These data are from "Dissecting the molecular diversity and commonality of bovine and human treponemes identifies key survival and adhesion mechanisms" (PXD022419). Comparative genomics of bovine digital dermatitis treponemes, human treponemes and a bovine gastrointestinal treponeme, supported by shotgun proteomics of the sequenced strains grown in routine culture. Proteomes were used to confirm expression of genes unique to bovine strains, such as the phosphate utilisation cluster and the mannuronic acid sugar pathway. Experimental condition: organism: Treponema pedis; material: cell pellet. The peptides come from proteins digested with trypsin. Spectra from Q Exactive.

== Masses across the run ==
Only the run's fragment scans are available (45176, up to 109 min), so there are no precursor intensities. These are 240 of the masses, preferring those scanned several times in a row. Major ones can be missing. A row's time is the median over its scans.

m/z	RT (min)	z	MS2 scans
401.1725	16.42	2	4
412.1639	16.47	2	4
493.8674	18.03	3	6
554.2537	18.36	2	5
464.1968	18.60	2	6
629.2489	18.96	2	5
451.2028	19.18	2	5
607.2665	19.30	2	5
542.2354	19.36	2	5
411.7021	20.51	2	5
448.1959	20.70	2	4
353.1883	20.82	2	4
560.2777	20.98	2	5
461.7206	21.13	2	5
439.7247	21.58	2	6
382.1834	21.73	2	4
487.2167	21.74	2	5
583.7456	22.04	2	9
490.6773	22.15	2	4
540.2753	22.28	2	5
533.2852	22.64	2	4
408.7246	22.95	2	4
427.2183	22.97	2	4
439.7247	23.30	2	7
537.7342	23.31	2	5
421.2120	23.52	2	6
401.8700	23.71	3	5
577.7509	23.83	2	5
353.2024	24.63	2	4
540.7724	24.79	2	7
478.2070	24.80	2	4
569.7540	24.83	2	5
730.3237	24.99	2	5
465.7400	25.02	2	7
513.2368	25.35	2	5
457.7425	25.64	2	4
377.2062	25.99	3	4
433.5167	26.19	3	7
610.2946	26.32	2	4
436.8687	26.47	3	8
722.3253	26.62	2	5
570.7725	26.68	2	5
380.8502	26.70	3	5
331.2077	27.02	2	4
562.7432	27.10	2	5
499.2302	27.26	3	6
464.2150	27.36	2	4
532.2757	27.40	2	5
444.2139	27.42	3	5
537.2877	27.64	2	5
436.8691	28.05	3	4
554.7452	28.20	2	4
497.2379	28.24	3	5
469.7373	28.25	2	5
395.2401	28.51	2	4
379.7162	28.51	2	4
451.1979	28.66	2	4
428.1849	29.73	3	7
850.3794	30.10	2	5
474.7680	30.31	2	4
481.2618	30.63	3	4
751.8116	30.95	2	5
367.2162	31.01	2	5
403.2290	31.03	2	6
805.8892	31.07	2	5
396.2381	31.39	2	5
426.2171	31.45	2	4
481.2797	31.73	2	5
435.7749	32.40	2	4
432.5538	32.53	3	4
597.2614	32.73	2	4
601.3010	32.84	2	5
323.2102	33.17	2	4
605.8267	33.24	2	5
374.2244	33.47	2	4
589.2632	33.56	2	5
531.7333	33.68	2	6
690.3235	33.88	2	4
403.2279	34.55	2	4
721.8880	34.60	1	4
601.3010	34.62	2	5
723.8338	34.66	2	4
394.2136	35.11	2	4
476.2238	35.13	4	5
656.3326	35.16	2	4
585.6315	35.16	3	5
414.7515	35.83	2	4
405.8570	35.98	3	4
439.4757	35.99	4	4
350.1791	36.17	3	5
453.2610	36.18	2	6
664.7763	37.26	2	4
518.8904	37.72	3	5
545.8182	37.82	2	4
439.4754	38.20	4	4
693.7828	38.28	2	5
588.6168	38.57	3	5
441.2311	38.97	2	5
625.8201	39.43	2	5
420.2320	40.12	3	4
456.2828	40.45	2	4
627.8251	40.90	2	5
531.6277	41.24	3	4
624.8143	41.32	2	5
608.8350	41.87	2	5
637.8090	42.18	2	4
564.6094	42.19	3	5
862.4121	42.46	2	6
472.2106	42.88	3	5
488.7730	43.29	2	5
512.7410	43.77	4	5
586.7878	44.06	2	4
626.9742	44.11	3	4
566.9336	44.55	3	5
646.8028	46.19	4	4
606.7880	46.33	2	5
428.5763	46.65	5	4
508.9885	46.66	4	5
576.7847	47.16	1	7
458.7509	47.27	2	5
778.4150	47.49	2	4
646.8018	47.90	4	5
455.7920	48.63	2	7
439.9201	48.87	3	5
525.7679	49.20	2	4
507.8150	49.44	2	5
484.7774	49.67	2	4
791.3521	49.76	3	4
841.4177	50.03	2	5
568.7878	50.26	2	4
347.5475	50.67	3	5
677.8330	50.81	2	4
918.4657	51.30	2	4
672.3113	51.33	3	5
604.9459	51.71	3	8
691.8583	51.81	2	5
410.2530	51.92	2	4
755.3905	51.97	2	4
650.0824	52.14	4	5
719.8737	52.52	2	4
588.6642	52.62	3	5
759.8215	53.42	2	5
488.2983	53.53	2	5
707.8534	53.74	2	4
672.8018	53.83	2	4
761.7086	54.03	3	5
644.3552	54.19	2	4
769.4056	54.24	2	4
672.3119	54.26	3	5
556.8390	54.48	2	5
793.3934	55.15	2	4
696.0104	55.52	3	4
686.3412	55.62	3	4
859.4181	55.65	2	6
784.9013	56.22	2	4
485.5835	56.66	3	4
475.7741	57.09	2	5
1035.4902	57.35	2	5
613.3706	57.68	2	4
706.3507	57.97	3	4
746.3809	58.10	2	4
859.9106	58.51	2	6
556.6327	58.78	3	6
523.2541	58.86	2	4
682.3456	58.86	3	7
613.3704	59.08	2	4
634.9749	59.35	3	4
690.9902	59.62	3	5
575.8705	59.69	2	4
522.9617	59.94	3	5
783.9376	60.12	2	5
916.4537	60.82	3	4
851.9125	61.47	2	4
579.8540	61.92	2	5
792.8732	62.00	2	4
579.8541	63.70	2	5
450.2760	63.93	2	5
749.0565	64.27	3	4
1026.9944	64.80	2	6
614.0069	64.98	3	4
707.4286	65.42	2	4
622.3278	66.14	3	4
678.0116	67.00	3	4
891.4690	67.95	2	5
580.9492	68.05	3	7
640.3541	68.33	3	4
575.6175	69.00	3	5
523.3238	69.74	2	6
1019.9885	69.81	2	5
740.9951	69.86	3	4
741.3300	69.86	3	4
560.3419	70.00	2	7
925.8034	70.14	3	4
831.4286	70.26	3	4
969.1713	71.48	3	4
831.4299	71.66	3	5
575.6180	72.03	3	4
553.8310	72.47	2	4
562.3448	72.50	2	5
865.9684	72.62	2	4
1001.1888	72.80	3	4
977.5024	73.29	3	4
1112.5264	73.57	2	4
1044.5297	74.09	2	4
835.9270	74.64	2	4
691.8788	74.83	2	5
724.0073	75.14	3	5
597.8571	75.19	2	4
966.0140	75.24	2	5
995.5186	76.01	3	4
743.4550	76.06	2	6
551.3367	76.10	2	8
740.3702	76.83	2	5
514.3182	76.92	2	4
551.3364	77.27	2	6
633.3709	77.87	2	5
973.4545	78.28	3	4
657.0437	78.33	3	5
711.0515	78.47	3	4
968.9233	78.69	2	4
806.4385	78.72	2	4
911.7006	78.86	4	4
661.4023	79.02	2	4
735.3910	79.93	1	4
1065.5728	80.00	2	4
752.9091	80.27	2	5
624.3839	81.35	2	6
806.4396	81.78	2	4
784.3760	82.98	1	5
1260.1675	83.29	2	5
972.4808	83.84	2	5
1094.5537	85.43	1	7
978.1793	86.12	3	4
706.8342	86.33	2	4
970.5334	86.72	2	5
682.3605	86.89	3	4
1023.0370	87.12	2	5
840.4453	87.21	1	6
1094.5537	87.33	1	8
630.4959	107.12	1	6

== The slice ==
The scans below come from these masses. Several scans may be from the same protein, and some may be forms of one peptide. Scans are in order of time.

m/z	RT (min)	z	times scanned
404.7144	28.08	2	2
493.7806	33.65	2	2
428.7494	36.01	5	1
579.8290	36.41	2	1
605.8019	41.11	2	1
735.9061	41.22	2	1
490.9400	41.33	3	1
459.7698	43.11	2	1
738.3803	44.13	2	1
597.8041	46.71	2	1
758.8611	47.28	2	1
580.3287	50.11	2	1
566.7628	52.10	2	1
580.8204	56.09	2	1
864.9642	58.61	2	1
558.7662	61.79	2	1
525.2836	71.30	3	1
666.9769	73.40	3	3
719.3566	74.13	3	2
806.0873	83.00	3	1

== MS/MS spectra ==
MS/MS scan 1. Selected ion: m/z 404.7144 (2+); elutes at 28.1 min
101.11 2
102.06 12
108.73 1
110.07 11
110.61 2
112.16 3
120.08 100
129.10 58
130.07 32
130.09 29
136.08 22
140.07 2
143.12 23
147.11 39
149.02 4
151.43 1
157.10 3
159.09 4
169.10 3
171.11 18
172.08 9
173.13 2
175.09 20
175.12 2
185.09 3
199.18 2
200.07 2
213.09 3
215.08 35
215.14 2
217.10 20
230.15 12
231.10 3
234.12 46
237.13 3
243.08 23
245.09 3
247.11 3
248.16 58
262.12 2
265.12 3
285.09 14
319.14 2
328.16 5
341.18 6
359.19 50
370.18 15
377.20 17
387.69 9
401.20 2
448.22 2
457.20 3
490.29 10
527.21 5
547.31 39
Annotation: y1 at 147.11; y2 at 248.16; y3 at 377.20; y4 at 490.29; y5 at 547.31; b2 at 262.12; b3 at 319.14; y1-H2O at 129.10; y1-NH3 at 130.09; y2-H2O at 230.15; y3-H2O at 359.19; y4-NH3++ at 237.13; b2-NH3 at 245.09; a2 at 234.12; internal GI-CO at 143.12; internal GI at 171.11; internal ET-H2O at 213.09; internal ET at 231.10; internal GIET at 401.20; K immonium at 101.11; E immonium at 102.06; F immonium at 120.08
Best hit: NFGIETK
Conf.: confident, 98%
Not ruled out: none close

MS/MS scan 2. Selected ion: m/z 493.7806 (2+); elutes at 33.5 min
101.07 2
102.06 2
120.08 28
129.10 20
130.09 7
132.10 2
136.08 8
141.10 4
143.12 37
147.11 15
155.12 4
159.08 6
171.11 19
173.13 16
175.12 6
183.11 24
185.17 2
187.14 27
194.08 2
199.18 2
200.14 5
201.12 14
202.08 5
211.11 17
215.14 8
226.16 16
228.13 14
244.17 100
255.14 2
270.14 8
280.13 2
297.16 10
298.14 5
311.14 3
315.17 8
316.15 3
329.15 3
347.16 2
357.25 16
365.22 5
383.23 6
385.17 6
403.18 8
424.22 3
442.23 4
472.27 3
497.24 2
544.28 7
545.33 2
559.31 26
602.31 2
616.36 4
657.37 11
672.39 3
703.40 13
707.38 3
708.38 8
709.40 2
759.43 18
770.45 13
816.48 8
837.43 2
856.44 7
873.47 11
Annotation: y1 at 147.11; y2 at 244.17; y3 at 357.25; y4 at 472.27; y5 at 559.31; y6 at 672.39; y7 at 759.43; y8 at 873.47; b2 at 228.13; b3 at 315.17; y1-H2O at 129.10; y1-NH3 at 130.09; y2-H2O at 226.16; y8-NH3 at 856.44; b2-NH3 at 211.11; b3-H2O at 297.16; b3-NH3 at 298.14; a2 at 200.14; internal SI-CO at 173.13; internal SI-H2O at 183.11; internal SI at 201.12; internal NS at 202.08; internal ISD at 316.15; internal SISD at 403.18
Best hit: LNSISDLPK
Conf.: confident, 99%
Not ruled out: none close

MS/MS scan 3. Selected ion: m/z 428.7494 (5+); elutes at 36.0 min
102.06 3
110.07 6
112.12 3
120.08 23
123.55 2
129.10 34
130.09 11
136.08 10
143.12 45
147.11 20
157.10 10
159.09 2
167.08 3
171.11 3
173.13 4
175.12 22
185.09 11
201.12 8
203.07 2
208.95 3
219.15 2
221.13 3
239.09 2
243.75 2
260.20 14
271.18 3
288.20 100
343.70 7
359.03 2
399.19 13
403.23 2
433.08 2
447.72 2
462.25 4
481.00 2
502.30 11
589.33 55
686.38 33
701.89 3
Annotation: no assignments
Best hit: unassigned

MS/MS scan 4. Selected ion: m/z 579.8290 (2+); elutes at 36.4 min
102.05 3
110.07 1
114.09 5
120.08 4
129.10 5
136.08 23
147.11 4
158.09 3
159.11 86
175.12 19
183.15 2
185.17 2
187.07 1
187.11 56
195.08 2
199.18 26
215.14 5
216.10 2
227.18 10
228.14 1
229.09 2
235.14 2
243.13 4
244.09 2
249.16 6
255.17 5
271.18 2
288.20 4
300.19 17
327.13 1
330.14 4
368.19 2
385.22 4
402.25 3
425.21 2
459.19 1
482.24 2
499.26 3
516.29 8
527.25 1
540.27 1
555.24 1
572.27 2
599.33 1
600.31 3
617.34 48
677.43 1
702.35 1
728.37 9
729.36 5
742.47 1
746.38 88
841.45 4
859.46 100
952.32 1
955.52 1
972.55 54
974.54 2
Annotation: y1 at 175.12; y2 at 288.20; y3 at 402.25; y4 at 516.29; y5 at 617.34; y6 at 746.38; y7 at 859.46; y8 at 972.55; b2 at 187.11; b3 at 300.19; y1-NH3 at 158.09; y2-NH3 at 271.18; y3-NH3 at 385.22; y4-NH3 at 499.26; y5-H2O at 599.33; y5-NH3 at 600.31; y6-H2O at 728.37; y6-NH3 at 729.36; y7-H2O at 841.45; y8-NH3 at 955.52; a2 at 159.11; internal IL-CO at 199.18; internal LE-CO at 215.14; internal TN at 216.10; internal IL at 227.18; internal NL at 228.14; internal NN at 229.09; internal LE at 243.13; internal TNN at 330.14; internal ETNN at 459.19; E immonium at 102.05
Best hit: SVILETNNLR
Conf.: confident, 99%
Not ruled out: none close

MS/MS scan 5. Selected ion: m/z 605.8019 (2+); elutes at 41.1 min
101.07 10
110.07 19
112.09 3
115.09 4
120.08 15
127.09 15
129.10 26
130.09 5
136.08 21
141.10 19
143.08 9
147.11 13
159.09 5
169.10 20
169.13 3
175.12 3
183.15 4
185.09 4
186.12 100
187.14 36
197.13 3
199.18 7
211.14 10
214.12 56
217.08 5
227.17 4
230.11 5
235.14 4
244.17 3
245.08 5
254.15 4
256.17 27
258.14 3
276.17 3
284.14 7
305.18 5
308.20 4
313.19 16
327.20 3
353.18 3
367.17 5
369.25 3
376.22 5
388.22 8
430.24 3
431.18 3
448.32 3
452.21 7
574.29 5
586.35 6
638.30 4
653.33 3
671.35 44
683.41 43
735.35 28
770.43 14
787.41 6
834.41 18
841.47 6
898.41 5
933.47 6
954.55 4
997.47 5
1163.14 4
Annotation: y1 at 147.11; y3 at 305.18; y4 at 452.21; y5 at 638.30; y6 at 735.35; y7 at 898.41; y8 at 997.47; b2 at 214.12; b3 at 313.19; y1-H2O at 129.10; y1-NH3 at 130.09; y4-CH4SO at 388.22; y5-CH4SO at 574.29; y6-CH4SO at 671.35; y7-CH4SO at 834.41; a2 at 186.12; internal PWM(+15.99) at 431.18; Y immonium at 136.08; W immonium at 159.09
Best hit: NVVYPWM(+15.99)SAK
Conf.: confident, 99%
Not ruled out: none close
Likely also present: AALLASPPLTQK, charge 2, m/z 605.36; its peaks: b2 at 143.08; b3 at 256.17; b4 at 369.25; y3 at 376.22; y5 at 586.35; y6 at 683.41

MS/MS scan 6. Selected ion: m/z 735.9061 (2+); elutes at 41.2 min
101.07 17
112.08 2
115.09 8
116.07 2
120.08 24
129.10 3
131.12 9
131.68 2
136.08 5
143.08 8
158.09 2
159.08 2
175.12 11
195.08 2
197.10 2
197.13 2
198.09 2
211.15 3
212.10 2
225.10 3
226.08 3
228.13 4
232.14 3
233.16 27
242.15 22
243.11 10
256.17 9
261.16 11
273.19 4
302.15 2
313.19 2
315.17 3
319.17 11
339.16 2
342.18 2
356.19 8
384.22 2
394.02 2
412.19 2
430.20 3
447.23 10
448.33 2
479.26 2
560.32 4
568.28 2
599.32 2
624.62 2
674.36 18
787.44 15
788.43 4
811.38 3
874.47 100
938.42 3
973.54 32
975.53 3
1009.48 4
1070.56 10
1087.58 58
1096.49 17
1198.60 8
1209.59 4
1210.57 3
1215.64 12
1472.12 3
Annotation: y1 at 175.12; y2 at 232.14; y3 at 319.17; y4 at 447.23; y5 at 560.32; y6 at 674.36; y7 at 787.44; y8 at 874.47; y9 at 973.54; y10 at 1087.58; y11 at 1215.64; b2 at 143.08; b3 at 256.17; b4 at 384.22; y1-NH3 at 158.09; y3-NH3 at 302.15; y4-NH3 at 430.20; y10-NH3 at 1070.56; y11-H2O++ at 599.32; a2 at 115.09; internal LN at 228.13; internal LQ at 242.15; internal QN at 243.11; internal ALQ at 313.19; internal SLN at 315.17; internal QNV at 342.18; internal LQN at 356.19; Q immonium at 101.07
Best hit: AALQNVSLNIQSGR
Conf.: confident, 99%
Not ruled out: none close

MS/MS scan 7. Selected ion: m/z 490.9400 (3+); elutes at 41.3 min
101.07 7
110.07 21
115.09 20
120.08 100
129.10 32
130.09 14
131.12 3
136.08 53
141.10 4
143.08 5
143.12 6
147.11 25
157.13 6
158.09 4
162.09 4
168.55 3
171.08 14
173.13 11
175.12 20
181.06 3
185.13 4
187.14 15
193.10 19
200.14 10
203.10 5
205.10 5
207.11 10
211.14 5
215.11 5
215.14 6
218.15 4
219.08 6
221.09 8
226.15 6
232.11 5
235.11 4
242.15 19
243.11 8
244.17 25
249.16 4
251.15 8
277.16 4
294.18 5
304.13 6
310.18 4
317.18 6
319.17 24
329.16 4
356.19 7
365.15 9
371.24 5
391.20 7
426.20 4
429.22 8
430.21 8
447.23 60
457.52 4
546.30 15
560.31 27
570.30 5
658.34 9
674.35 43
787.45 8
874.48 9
Same neutral mass as scan 6, in a different charge state and at about the same time. Shared peaks include that scan's b2, y1, y3, y4, y5, y6, y7 and y8.
Annotation: y1 at 175.12; y3 at 319.17; y4 at 447.23; y5 at 560.31; y6 at 674.35; y7 at 787.45; y8 at 874.48; b2 at 143.08; y1-NH3 at 158.09; y2-NH3 at 215.11; y4-H2O at 429.22; y4-NH3 at 430.21; a2 at 115.09; Q immonium at 101.07
Best hit: AALQNVSLNIQSGR
Conf.: confident, 99%
Not ruled out: none close

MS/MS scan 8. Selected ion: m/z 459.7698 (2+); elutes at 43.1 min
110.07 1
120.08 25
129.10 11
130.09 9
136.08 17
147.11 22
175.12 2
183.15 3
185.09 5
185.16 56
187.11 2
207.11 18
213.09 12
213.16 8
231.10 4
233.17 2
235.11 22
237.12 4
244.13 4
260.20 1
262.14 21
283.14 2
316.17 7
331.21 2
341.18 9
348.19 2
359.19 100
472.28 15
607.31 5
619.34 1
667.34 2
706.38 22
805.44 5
Annotation: y1 at 147.11; y2 at 262.14; y3 at 359.19; y4 at 472.28; y6 at 706.38; y7 at 805.44; b2 at 213.16; y1-H2O at 129.10; y1-NH3 at 130.09; y2-H2O at 244.13; y3-H2O at 341.18; a2 at 185.16; internal PD-CO at 185.09; internal VS at 187.11; internal SF-CO at 207.11; internal PD at 213.09; internal SF at 235.11; internal SFL at 348.19; F immonium at 120.08
Best hit: IVSFLPDK
Conf.: confident, 99%
Not ruled out: none close

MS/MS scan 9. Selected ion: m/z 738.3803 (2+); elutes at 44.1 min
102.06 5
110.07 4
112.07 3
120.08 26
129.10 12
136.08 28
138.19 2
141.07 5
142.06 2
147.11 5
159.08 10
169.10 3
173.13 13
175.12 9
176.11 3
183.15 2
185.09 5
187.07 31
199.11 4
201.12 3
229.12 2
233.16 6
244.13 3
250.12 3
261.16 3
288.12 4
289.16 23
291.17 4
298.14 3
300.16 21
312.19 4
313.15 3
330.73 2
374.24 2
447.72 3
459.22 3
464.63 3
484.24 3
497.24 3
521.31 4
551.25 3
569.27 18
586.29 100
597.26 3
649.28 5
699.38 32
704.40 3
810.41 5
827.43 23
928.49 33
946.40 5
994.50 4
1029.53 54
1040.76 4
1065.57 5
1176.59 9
Annotation: y1 at 175.12; y2 at 289.16; y5 at 586.29; y6 at 699.38; y7 at 827.43; y8 at 928.49; y9 at 1029.53; b2 at 187.07; b3 at 300.16; y5-NH3 at 569.27; y7-NH3 at 810.41; a2 at 159.08; internal PA at 169.10; internal LF-CO at 233.16; internal LF at 261.16; internal PAE at 298.14; E immonium at 102.06; F immonium at 120.08
Best hit: GELFTTQIPAENR
Conf.: confident, 99%
Not ruled out: none close

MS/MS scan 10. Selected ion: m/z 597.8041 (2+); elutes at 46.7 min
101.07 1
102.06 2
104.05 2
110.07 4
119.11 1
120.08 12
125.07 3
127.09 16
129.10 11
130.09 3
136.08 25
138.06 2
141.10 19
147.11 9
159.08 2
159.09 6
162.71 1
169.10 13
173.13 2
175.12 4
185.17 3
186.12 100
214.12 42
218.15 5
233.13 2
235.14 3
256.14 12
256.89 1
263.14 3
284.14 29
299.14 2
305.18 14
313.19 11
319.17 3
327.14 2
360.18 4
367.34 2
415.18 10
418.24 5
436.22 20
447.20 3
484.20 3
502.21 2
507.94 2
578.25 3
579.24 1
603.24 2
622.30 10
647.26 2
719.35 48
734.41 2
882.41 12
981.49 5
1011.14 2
Relative to scan 5, this peptide measures about 16.00 Da lighter. Shared peaks include scan 5's b2, b3, y1 and y3. Moved by the same mass: scan 5's y4 to 436.22, y5 to 622.30, y6 to 719.35, y7 to 882.41, y8 to 981.49.
Annotation: y1 at 147.11; y2 at 218.15; y3 at 305.18; y4 at 436.22; y5 at 622.30; y6 at 719.35; y6++ at 360.18; y7 at 882.41; y8 at 981.49; b2 at 214.12; b3 at 313.19; y1-H2O at 129.10; y1-NH3 at 130.09; a2 at 186.12; internal VY-CO at 235.14; internal PW-CO at 256.14; internal VY at 263.14; internal PW at 284.14; internal PWM at 415.18; internal YPW at 447.20; internal YPWM at 578.25; M immonium at 104.05; Y immonium at 136.08; W immonium at 159.09
Best hit: NVVYPWMSAK
Conf.: confident, 99%
Not ruled out: none close

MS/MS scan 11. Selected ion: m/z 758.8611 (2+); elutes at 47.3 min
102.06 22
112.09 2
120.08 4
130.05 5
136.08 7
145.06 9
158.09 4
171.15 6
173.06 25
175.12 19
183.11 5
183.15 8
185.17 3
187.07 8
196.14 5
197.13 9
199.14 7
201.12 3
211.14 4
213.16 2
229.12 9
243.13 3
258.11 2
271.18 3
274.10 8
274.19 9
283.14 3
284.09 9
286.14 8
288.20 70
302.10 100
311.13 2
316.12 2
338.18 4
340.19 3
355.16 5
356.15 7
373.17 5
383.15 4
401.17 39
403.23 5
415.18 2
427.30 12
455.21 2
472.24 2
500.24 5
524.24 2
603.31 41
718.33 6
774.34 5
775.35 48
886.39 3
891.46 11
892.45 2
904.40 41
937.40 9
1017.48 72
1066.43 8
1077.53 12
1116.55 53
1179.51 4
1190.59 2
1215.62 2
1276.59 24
Annotation: y1 at 175.12; y2 at 288.20; y3 at 403.23; y5 at 603.31; y6 at 718.33; y7 at 775.35; y8 at 904.40; y9 at 1017.48; y10 at 1116.55; y11 at 1215.62; b2 at 173.06; b3 at 302.10; b4 at 401.17; b5 at 500.24; y1-NH3 at 158.09; y2-NH3 at 271.18; y8-H2O at 886.39; b3-H2O at 284.09; b4-H2O at 383.15; a2 at 145.06; a3 at 274.10; a4 at 373.17; a5 at 472.24; internal VV-CO at 171.15; internal VL-CO at 185.17; internal GE at 187.07; internal VV at 199.14; internal EV-CO at 201.12; internal VL at 213.16; internal EV at 229.12; internal LE at 243.13; internal GEV at 286.14; internal DAE at 316.12; internal LEGD at 415.18; E immonium at 102.06; R-NH3 immonium at 112.09
Best hit: DGEVVLEGDAEDLR
Conf.: confident, 99%
Not ruled out: none close

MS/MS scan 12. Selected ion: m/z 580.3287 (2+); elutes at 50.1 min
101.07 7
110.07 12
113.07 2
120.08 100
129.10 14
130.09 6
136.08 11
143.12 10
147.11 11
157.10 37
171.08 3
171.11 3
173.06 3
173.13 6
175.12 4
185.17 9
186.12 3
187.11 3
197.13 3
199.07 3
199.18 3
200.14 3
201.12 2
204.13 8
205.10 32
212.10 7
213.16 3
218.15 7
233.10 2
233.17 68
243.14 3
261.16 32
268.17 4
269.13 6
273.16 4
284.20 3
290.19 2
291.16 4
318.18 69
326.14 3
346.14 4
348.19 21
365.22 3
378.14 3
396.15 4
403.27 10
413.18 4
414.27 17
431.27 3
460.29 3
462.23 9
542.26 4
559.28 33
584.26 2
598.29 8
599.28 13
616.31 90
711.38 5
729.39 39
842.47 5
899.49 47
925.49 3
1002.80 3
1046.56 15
Annotation: y1 at 147.11; y2 at 204.13; y3 at 291.16; y4 at 348.19; y5 at 462.23; y6 at 559.28; y7 at 616.31; y8 at 729.39; y9 at 842.47; y10 at 899.49; y11 at 1046.56; b2 at 261.16; b3 at 318.18; b4 at 431.27; y1-H2O at 129.10; y1-NH3 at 130.09; y2-H2O at 186.12; y2-NH3 at 187.11; y6-NH3 at 542.26; y7-H2O at 598.29; y7-NH3 at 599.28; y8-H2O at 711.38; a2 at 233.17; a3 at 290.19; a4 at 403.27; internal GL-CO at 143.12; internal GL at 171.11; internal PN at 212.10; internal LGP at 268.17; internal GPN at 269.13; internal GLL at 284.20; internal GPNG at 326.14; internal PNGSG at 413.18; F immonium at 120.08
Best hit: IFGLLGPNGSGK
Conf.: confident, 99%
Not ruled out: none close

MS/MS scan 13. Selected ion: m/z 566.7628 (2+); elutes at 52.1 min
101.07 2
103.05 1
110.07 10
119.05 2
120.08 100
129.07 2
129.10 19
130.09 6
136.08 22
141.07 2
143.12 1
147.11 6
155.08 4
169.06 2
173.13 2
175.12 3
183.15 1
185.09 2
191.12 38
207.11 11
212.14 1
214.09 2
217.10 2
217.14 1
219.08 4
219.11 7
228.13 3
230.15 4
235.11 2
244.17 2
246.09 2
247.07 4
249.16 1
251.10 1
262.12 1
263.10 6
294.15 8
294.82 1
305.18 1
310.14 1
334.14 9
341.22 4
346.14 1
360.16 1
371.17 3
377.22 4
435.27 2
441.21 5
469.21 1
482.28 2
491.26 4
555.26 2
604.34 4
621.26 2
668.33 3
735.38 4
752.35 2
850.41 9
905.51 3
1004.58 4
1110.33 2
Annotation: y1 at 147.11; y2 at 294.15; y3 at 441.21; y4 at 555.26; y5 at 668.33; b2 at 219.11; b3 at 334.14; y1-H2O at 129.10; y1-NH3 at 130.09; y2-CH4SO at 230.15; y3-CH4SO at 377.22; y4-CH4SO at 491.26; y5-CH4SO at 604.34; y6-CH4SO at 735.38; y7-CH4SO at 850.41; a2 at 191.12; internal DM-CO at 219.08; internal LN at 228.13; internal FD-CO at 235.11; internal DM at 247.07; internal NF at 262.12; internal FD at 263.10; internal DML at 360.16; F immonium at 120.08
Best hit: AFDMLNFM(+15.99)K
Conf.: confident, 99%
Not ruled out: none close

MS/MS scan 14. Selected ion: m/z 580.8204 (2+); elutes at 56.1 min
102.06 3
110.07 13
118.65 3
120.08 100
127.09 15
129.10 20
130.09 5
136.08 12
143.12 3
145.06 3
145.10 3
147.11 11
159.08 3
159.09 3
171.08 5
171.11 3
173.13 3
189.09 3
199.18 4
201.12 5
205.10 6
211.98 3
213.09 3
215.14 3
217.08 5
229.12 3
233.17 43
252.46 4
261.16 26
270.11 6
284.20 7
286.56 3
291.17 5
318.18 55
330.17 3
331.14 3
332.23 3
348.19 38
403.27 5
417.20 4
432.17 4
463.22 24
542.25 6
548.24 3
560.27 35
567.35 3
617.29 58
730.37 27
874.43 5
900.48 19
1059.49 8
Relative to scan 12, the neutral mass is about 0.98 Da heavier. The peaks in common include scan 12's b2, b3, y1, y3 and y4. Shifted by that mass: that scan's y5 to 463.22, y6 to 560.27, y7 to 617.29, y8 to 730.37, y10 to 900.48.
Annotation: y1 at 147.11; y3 at 291.17; y4 at 348.19; y5 at 463.22; y6 at 560.27; y7 at 617.29; y8 at 730.37; y10 at 900.48; b2 at 261.16; b3 at 318.18; y1-H2O at 129.10; y1-NH3 at 130.09; y6-H2O at 542.25; a2 at 233.17; internal GL-CO at 143.12; internal GS at 145.06; internal GL at 171.11; internal FG at 205.10; internal PN(+0.98) at 213.09; internal GPN(+0.98) at 270.11; internal GLL at 284.20; F immonium at 120.08
Best hit: IFGLLGPN(+0.98)GSGK
Conf.: confident, 99%
Not ruled out: none close

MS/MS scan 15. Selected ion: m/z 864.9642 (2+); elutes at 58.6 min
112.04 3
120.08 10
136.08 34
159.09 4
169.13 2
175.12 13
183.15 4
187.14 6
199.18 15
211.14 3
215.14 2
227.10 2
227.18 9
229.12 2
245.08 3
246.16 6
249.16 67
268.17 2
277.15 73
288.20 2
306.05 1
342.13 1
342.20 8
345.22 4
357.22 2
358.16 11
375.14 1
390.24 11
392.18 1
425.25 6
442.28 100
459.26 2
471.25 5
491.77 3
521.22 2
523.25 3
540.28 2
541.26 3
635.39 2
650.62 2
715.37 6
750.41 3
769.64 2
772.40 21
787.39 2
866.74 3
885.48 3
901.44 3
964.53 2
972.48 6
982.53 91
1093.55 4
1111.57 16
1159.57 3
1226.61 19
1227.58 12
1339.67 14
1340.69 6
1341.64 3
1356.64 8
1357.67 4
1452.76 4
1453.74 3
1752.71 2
Annotation: y1 at 175.12; y2 at 246.16; y3 at 345.22; y4 at 442.28; y7 at 715.37; y8 at 772.40; y9 at 885.48; y10 at 982.53; y10++ at 491.77; y11 at 1111.57; y12 at 1226.61; y13 at 1339.67; y14 at 1452.76; b2 at 277.15; b3 at 390.24; y4-NH3 at 425.25; y5-NH3 at 540.28; y10-H2O at 964.53; y11-H2O at 1093.55; a2 at 249.16; internal PL-CO at 183.15; internal IL-CO at 199.18; internal PL at 211.14; internal EP at 227.10; internal IL at 227.18; internal LD at 229.12; internal DE at 245.08; internal PLG at 268.17; internal DEP at 342.13; internal ILD at 342.20; internal LDE at 358.16; internal ILDE at 471.25; internal PLGGTD at 541.26; Y immonium at 136.08
Best hit: LYILDEPLGGTDPVAR
Conf.: confident, 99%
Not ruled out: none close

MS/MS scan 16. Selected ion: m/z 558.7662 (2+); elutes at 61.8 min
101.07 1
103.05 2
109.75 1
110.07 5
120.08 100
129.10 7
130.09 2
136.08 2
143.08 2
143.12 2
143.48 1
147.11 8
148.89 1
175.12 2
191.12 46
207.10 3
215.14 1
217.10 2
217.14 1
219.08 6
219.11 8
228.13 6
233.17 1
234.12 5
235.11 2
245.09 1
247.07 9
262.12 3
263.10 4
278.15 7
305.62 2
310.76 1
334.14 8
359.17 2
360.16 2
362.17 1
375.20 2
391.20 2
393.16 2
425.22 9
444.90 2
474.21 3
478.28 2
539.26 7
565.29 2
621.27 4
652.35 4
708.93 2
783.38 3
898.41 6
Against scan 13, this peptide measures about 15.99 Da lighter. Shared peaks include scan 13's b2, b3 and y1. Moved by the same mass: that scan's y2 to 278.15, y3 to 425.22, y4 to 539.26, y5 to 652.35.
Annotation: y1 at 147.11; y2 at 278.15; y3 at 425.22; y4 at 539.26; y5 at 652.35; y6 at 783.38; y7 at 898.41; b2 at 219.11; b3 at 334.14; y1-H2O at 129.10; y1-NH3 at 130.09; a2 at 191.12; internal DM-CO at 219.08; internal LN at 228.13; internal NF-CO at 234.12; internal FD-CO at 235.11; internal DM at 247.07; internal NF at 262.12; internal FD at 263.10; internal MLN at 359.17; internal DML at 360.16; internal LNF at 375.20; internal NFM at 393.16; F immonium at 120.08
Best hit: AFDMLNFMK
Conf.: confident, 99%
Not ruled out: none close

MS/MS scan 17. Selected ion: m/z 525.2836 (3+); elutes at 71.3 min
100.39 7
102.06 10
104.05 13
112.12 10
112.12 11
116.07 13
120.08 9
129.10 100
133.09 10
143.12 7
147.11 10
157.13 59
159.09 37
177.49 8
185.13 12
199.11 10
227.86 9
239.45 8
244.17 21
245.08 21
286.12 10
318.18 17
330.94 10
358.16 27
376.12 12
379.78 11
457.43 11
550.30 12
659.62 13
Annotation: no assignments
Best hit: not identified

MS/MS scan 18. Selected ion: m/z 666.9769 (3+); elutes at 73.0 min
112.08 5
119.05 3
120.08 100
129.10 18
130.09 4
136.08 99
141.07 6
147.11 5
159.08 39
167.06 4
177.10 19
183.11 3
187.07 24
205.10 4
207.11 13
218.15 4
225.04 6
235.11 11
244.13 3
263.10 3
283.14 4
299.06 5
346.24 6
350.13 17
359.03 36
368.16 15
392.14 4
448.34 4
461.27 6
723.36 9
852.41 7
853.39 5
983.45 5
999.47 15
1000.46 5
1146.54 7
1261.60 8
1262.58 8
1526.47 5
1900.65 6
Annotation: y1 at 147.11; y2 at 218.15; y3 at 346.24; y4 at 461.27; y6 at 723.36; y7 at 852.41; y8 at 999.47; y9 at 1146.54; y10 at 1261.60; b2 at 187.07; b8 at 853.39; y1-H2O at 129.10; y1-NH3 at 130.09; a2 at 159.08; internal GF-CO at 177.10; internal GF at 205.10; internal YA-CO at 207.11; internal YA at 235.11; internal DK at 244.13; internal DF at 263.10; internal YAD at 350.13; internal GFY at 368.16; F immonium at 120.08; Y immonium at 136.08
Best hit: DAIGFYADFFEDFDKAK
Conf.: confident, 99%
Not ruled out: none close

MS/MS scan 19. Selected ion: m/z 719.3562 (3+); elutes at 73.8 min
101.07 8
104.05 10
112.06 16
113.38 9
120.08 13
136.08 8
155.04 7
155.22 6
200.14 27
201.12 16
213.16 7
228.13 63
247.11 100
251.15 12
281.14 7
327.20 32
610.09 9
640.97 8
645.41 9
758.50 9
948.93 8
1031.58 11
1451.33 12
Annotation: no assignments
Best hit: no confident match

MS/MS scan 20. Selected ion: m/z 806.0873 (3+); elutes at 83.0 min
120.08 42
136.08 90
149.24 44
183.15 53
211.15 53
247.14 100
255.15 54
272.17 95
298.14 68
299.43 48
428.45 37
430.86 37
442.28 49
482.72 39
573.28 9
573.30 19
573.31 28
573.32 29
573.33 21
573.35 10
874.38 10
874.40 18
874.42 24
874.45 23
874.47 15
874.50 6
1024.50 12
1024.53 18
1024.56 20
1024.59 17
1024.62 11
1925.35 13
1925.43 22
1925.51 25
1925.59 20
Annotation: no assignments
Best hit: not identified

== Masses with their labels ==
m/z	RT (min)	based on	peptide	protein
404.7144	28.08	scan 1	NFGIETK	ABC transporter ATP-binding protein (S5ZKD2)
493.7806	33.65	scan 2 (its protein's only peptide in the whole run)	LNSISDLPK	a variant or close relative of Segregation and condensation protein B (A0AA87NTU7) (rests on one peptide)
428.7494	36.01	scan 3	not assigned	-
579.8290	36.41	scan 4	SVILETNNLR	ABC transporter ATP-binding protein (S5ZKD2)
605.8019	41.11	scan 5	NVVYPWM(+15.99)SAK	ABC transporter ATP-binding protein (S5ZKD2)
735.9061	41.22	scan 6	AALQNVSLNIQSGR	ABC transporter ATP-binding protein (S5ZKD2)
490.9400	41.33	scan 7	AALQNVSLNIQSGR	ABC transporter ATP-binding protein (S5ZKD2)
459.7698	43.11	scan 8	IVSFLPDK	ABC transporter ATP-binding protein (S5ZKD2)
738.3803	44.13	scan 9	GELFTTQIPAENR	a variant or close relative of DNA-binding protein (A0AA87TFJ2)
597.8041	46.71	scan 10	NVVYPWMSAK	ABC transporter ATP-binding protein (S5ZKD2)
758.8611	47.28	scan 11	DGEVVLEGDAEDLR	ABC transporter ATP-binding protein (S5ZKD2)
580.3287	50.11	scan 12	IFGLLGPNGSGK	ABC transporter ATP-binding protein (S5ZKD2)
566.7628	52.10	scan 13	AFDMLNFM(+15.99)K	ABC transporter ATP-binding protein (S5ZKD2)
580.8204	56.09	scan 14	IFGLLGPN(+0.98)GSGK	ABC transporter ATP-binding protein (S5ZKD2)
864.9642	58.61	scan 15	LYILDEPLGGTDPVAR	ABC transporter ATP-binding protein (S5ZKD2)
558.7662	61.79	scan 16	AFDMLNFMK	ABC transporter ATP-binding protein (S5ZKD2)
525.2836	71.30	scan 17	not assigned	-
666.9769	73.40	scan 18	DAIGFYADFFEDFDKAK	ABC transporter ATP-binding protein (S5ZKD2)
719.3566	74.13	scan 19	not assigned	-
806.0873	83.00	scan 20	not assigned	-

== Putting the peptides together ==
- Scans 1, 4, 5, 6, 7, 8, 10, 11, 12, 13, 14, 15, 16 and 18: 10 peptides of ABC transporter ATP-binding protein (TPE_0536, S5ZKD2, Treponema pedis). These scans cover residues 2-11, 19-44, 68-74, 76-119, 149-164 and 203-216 of its 233 residues.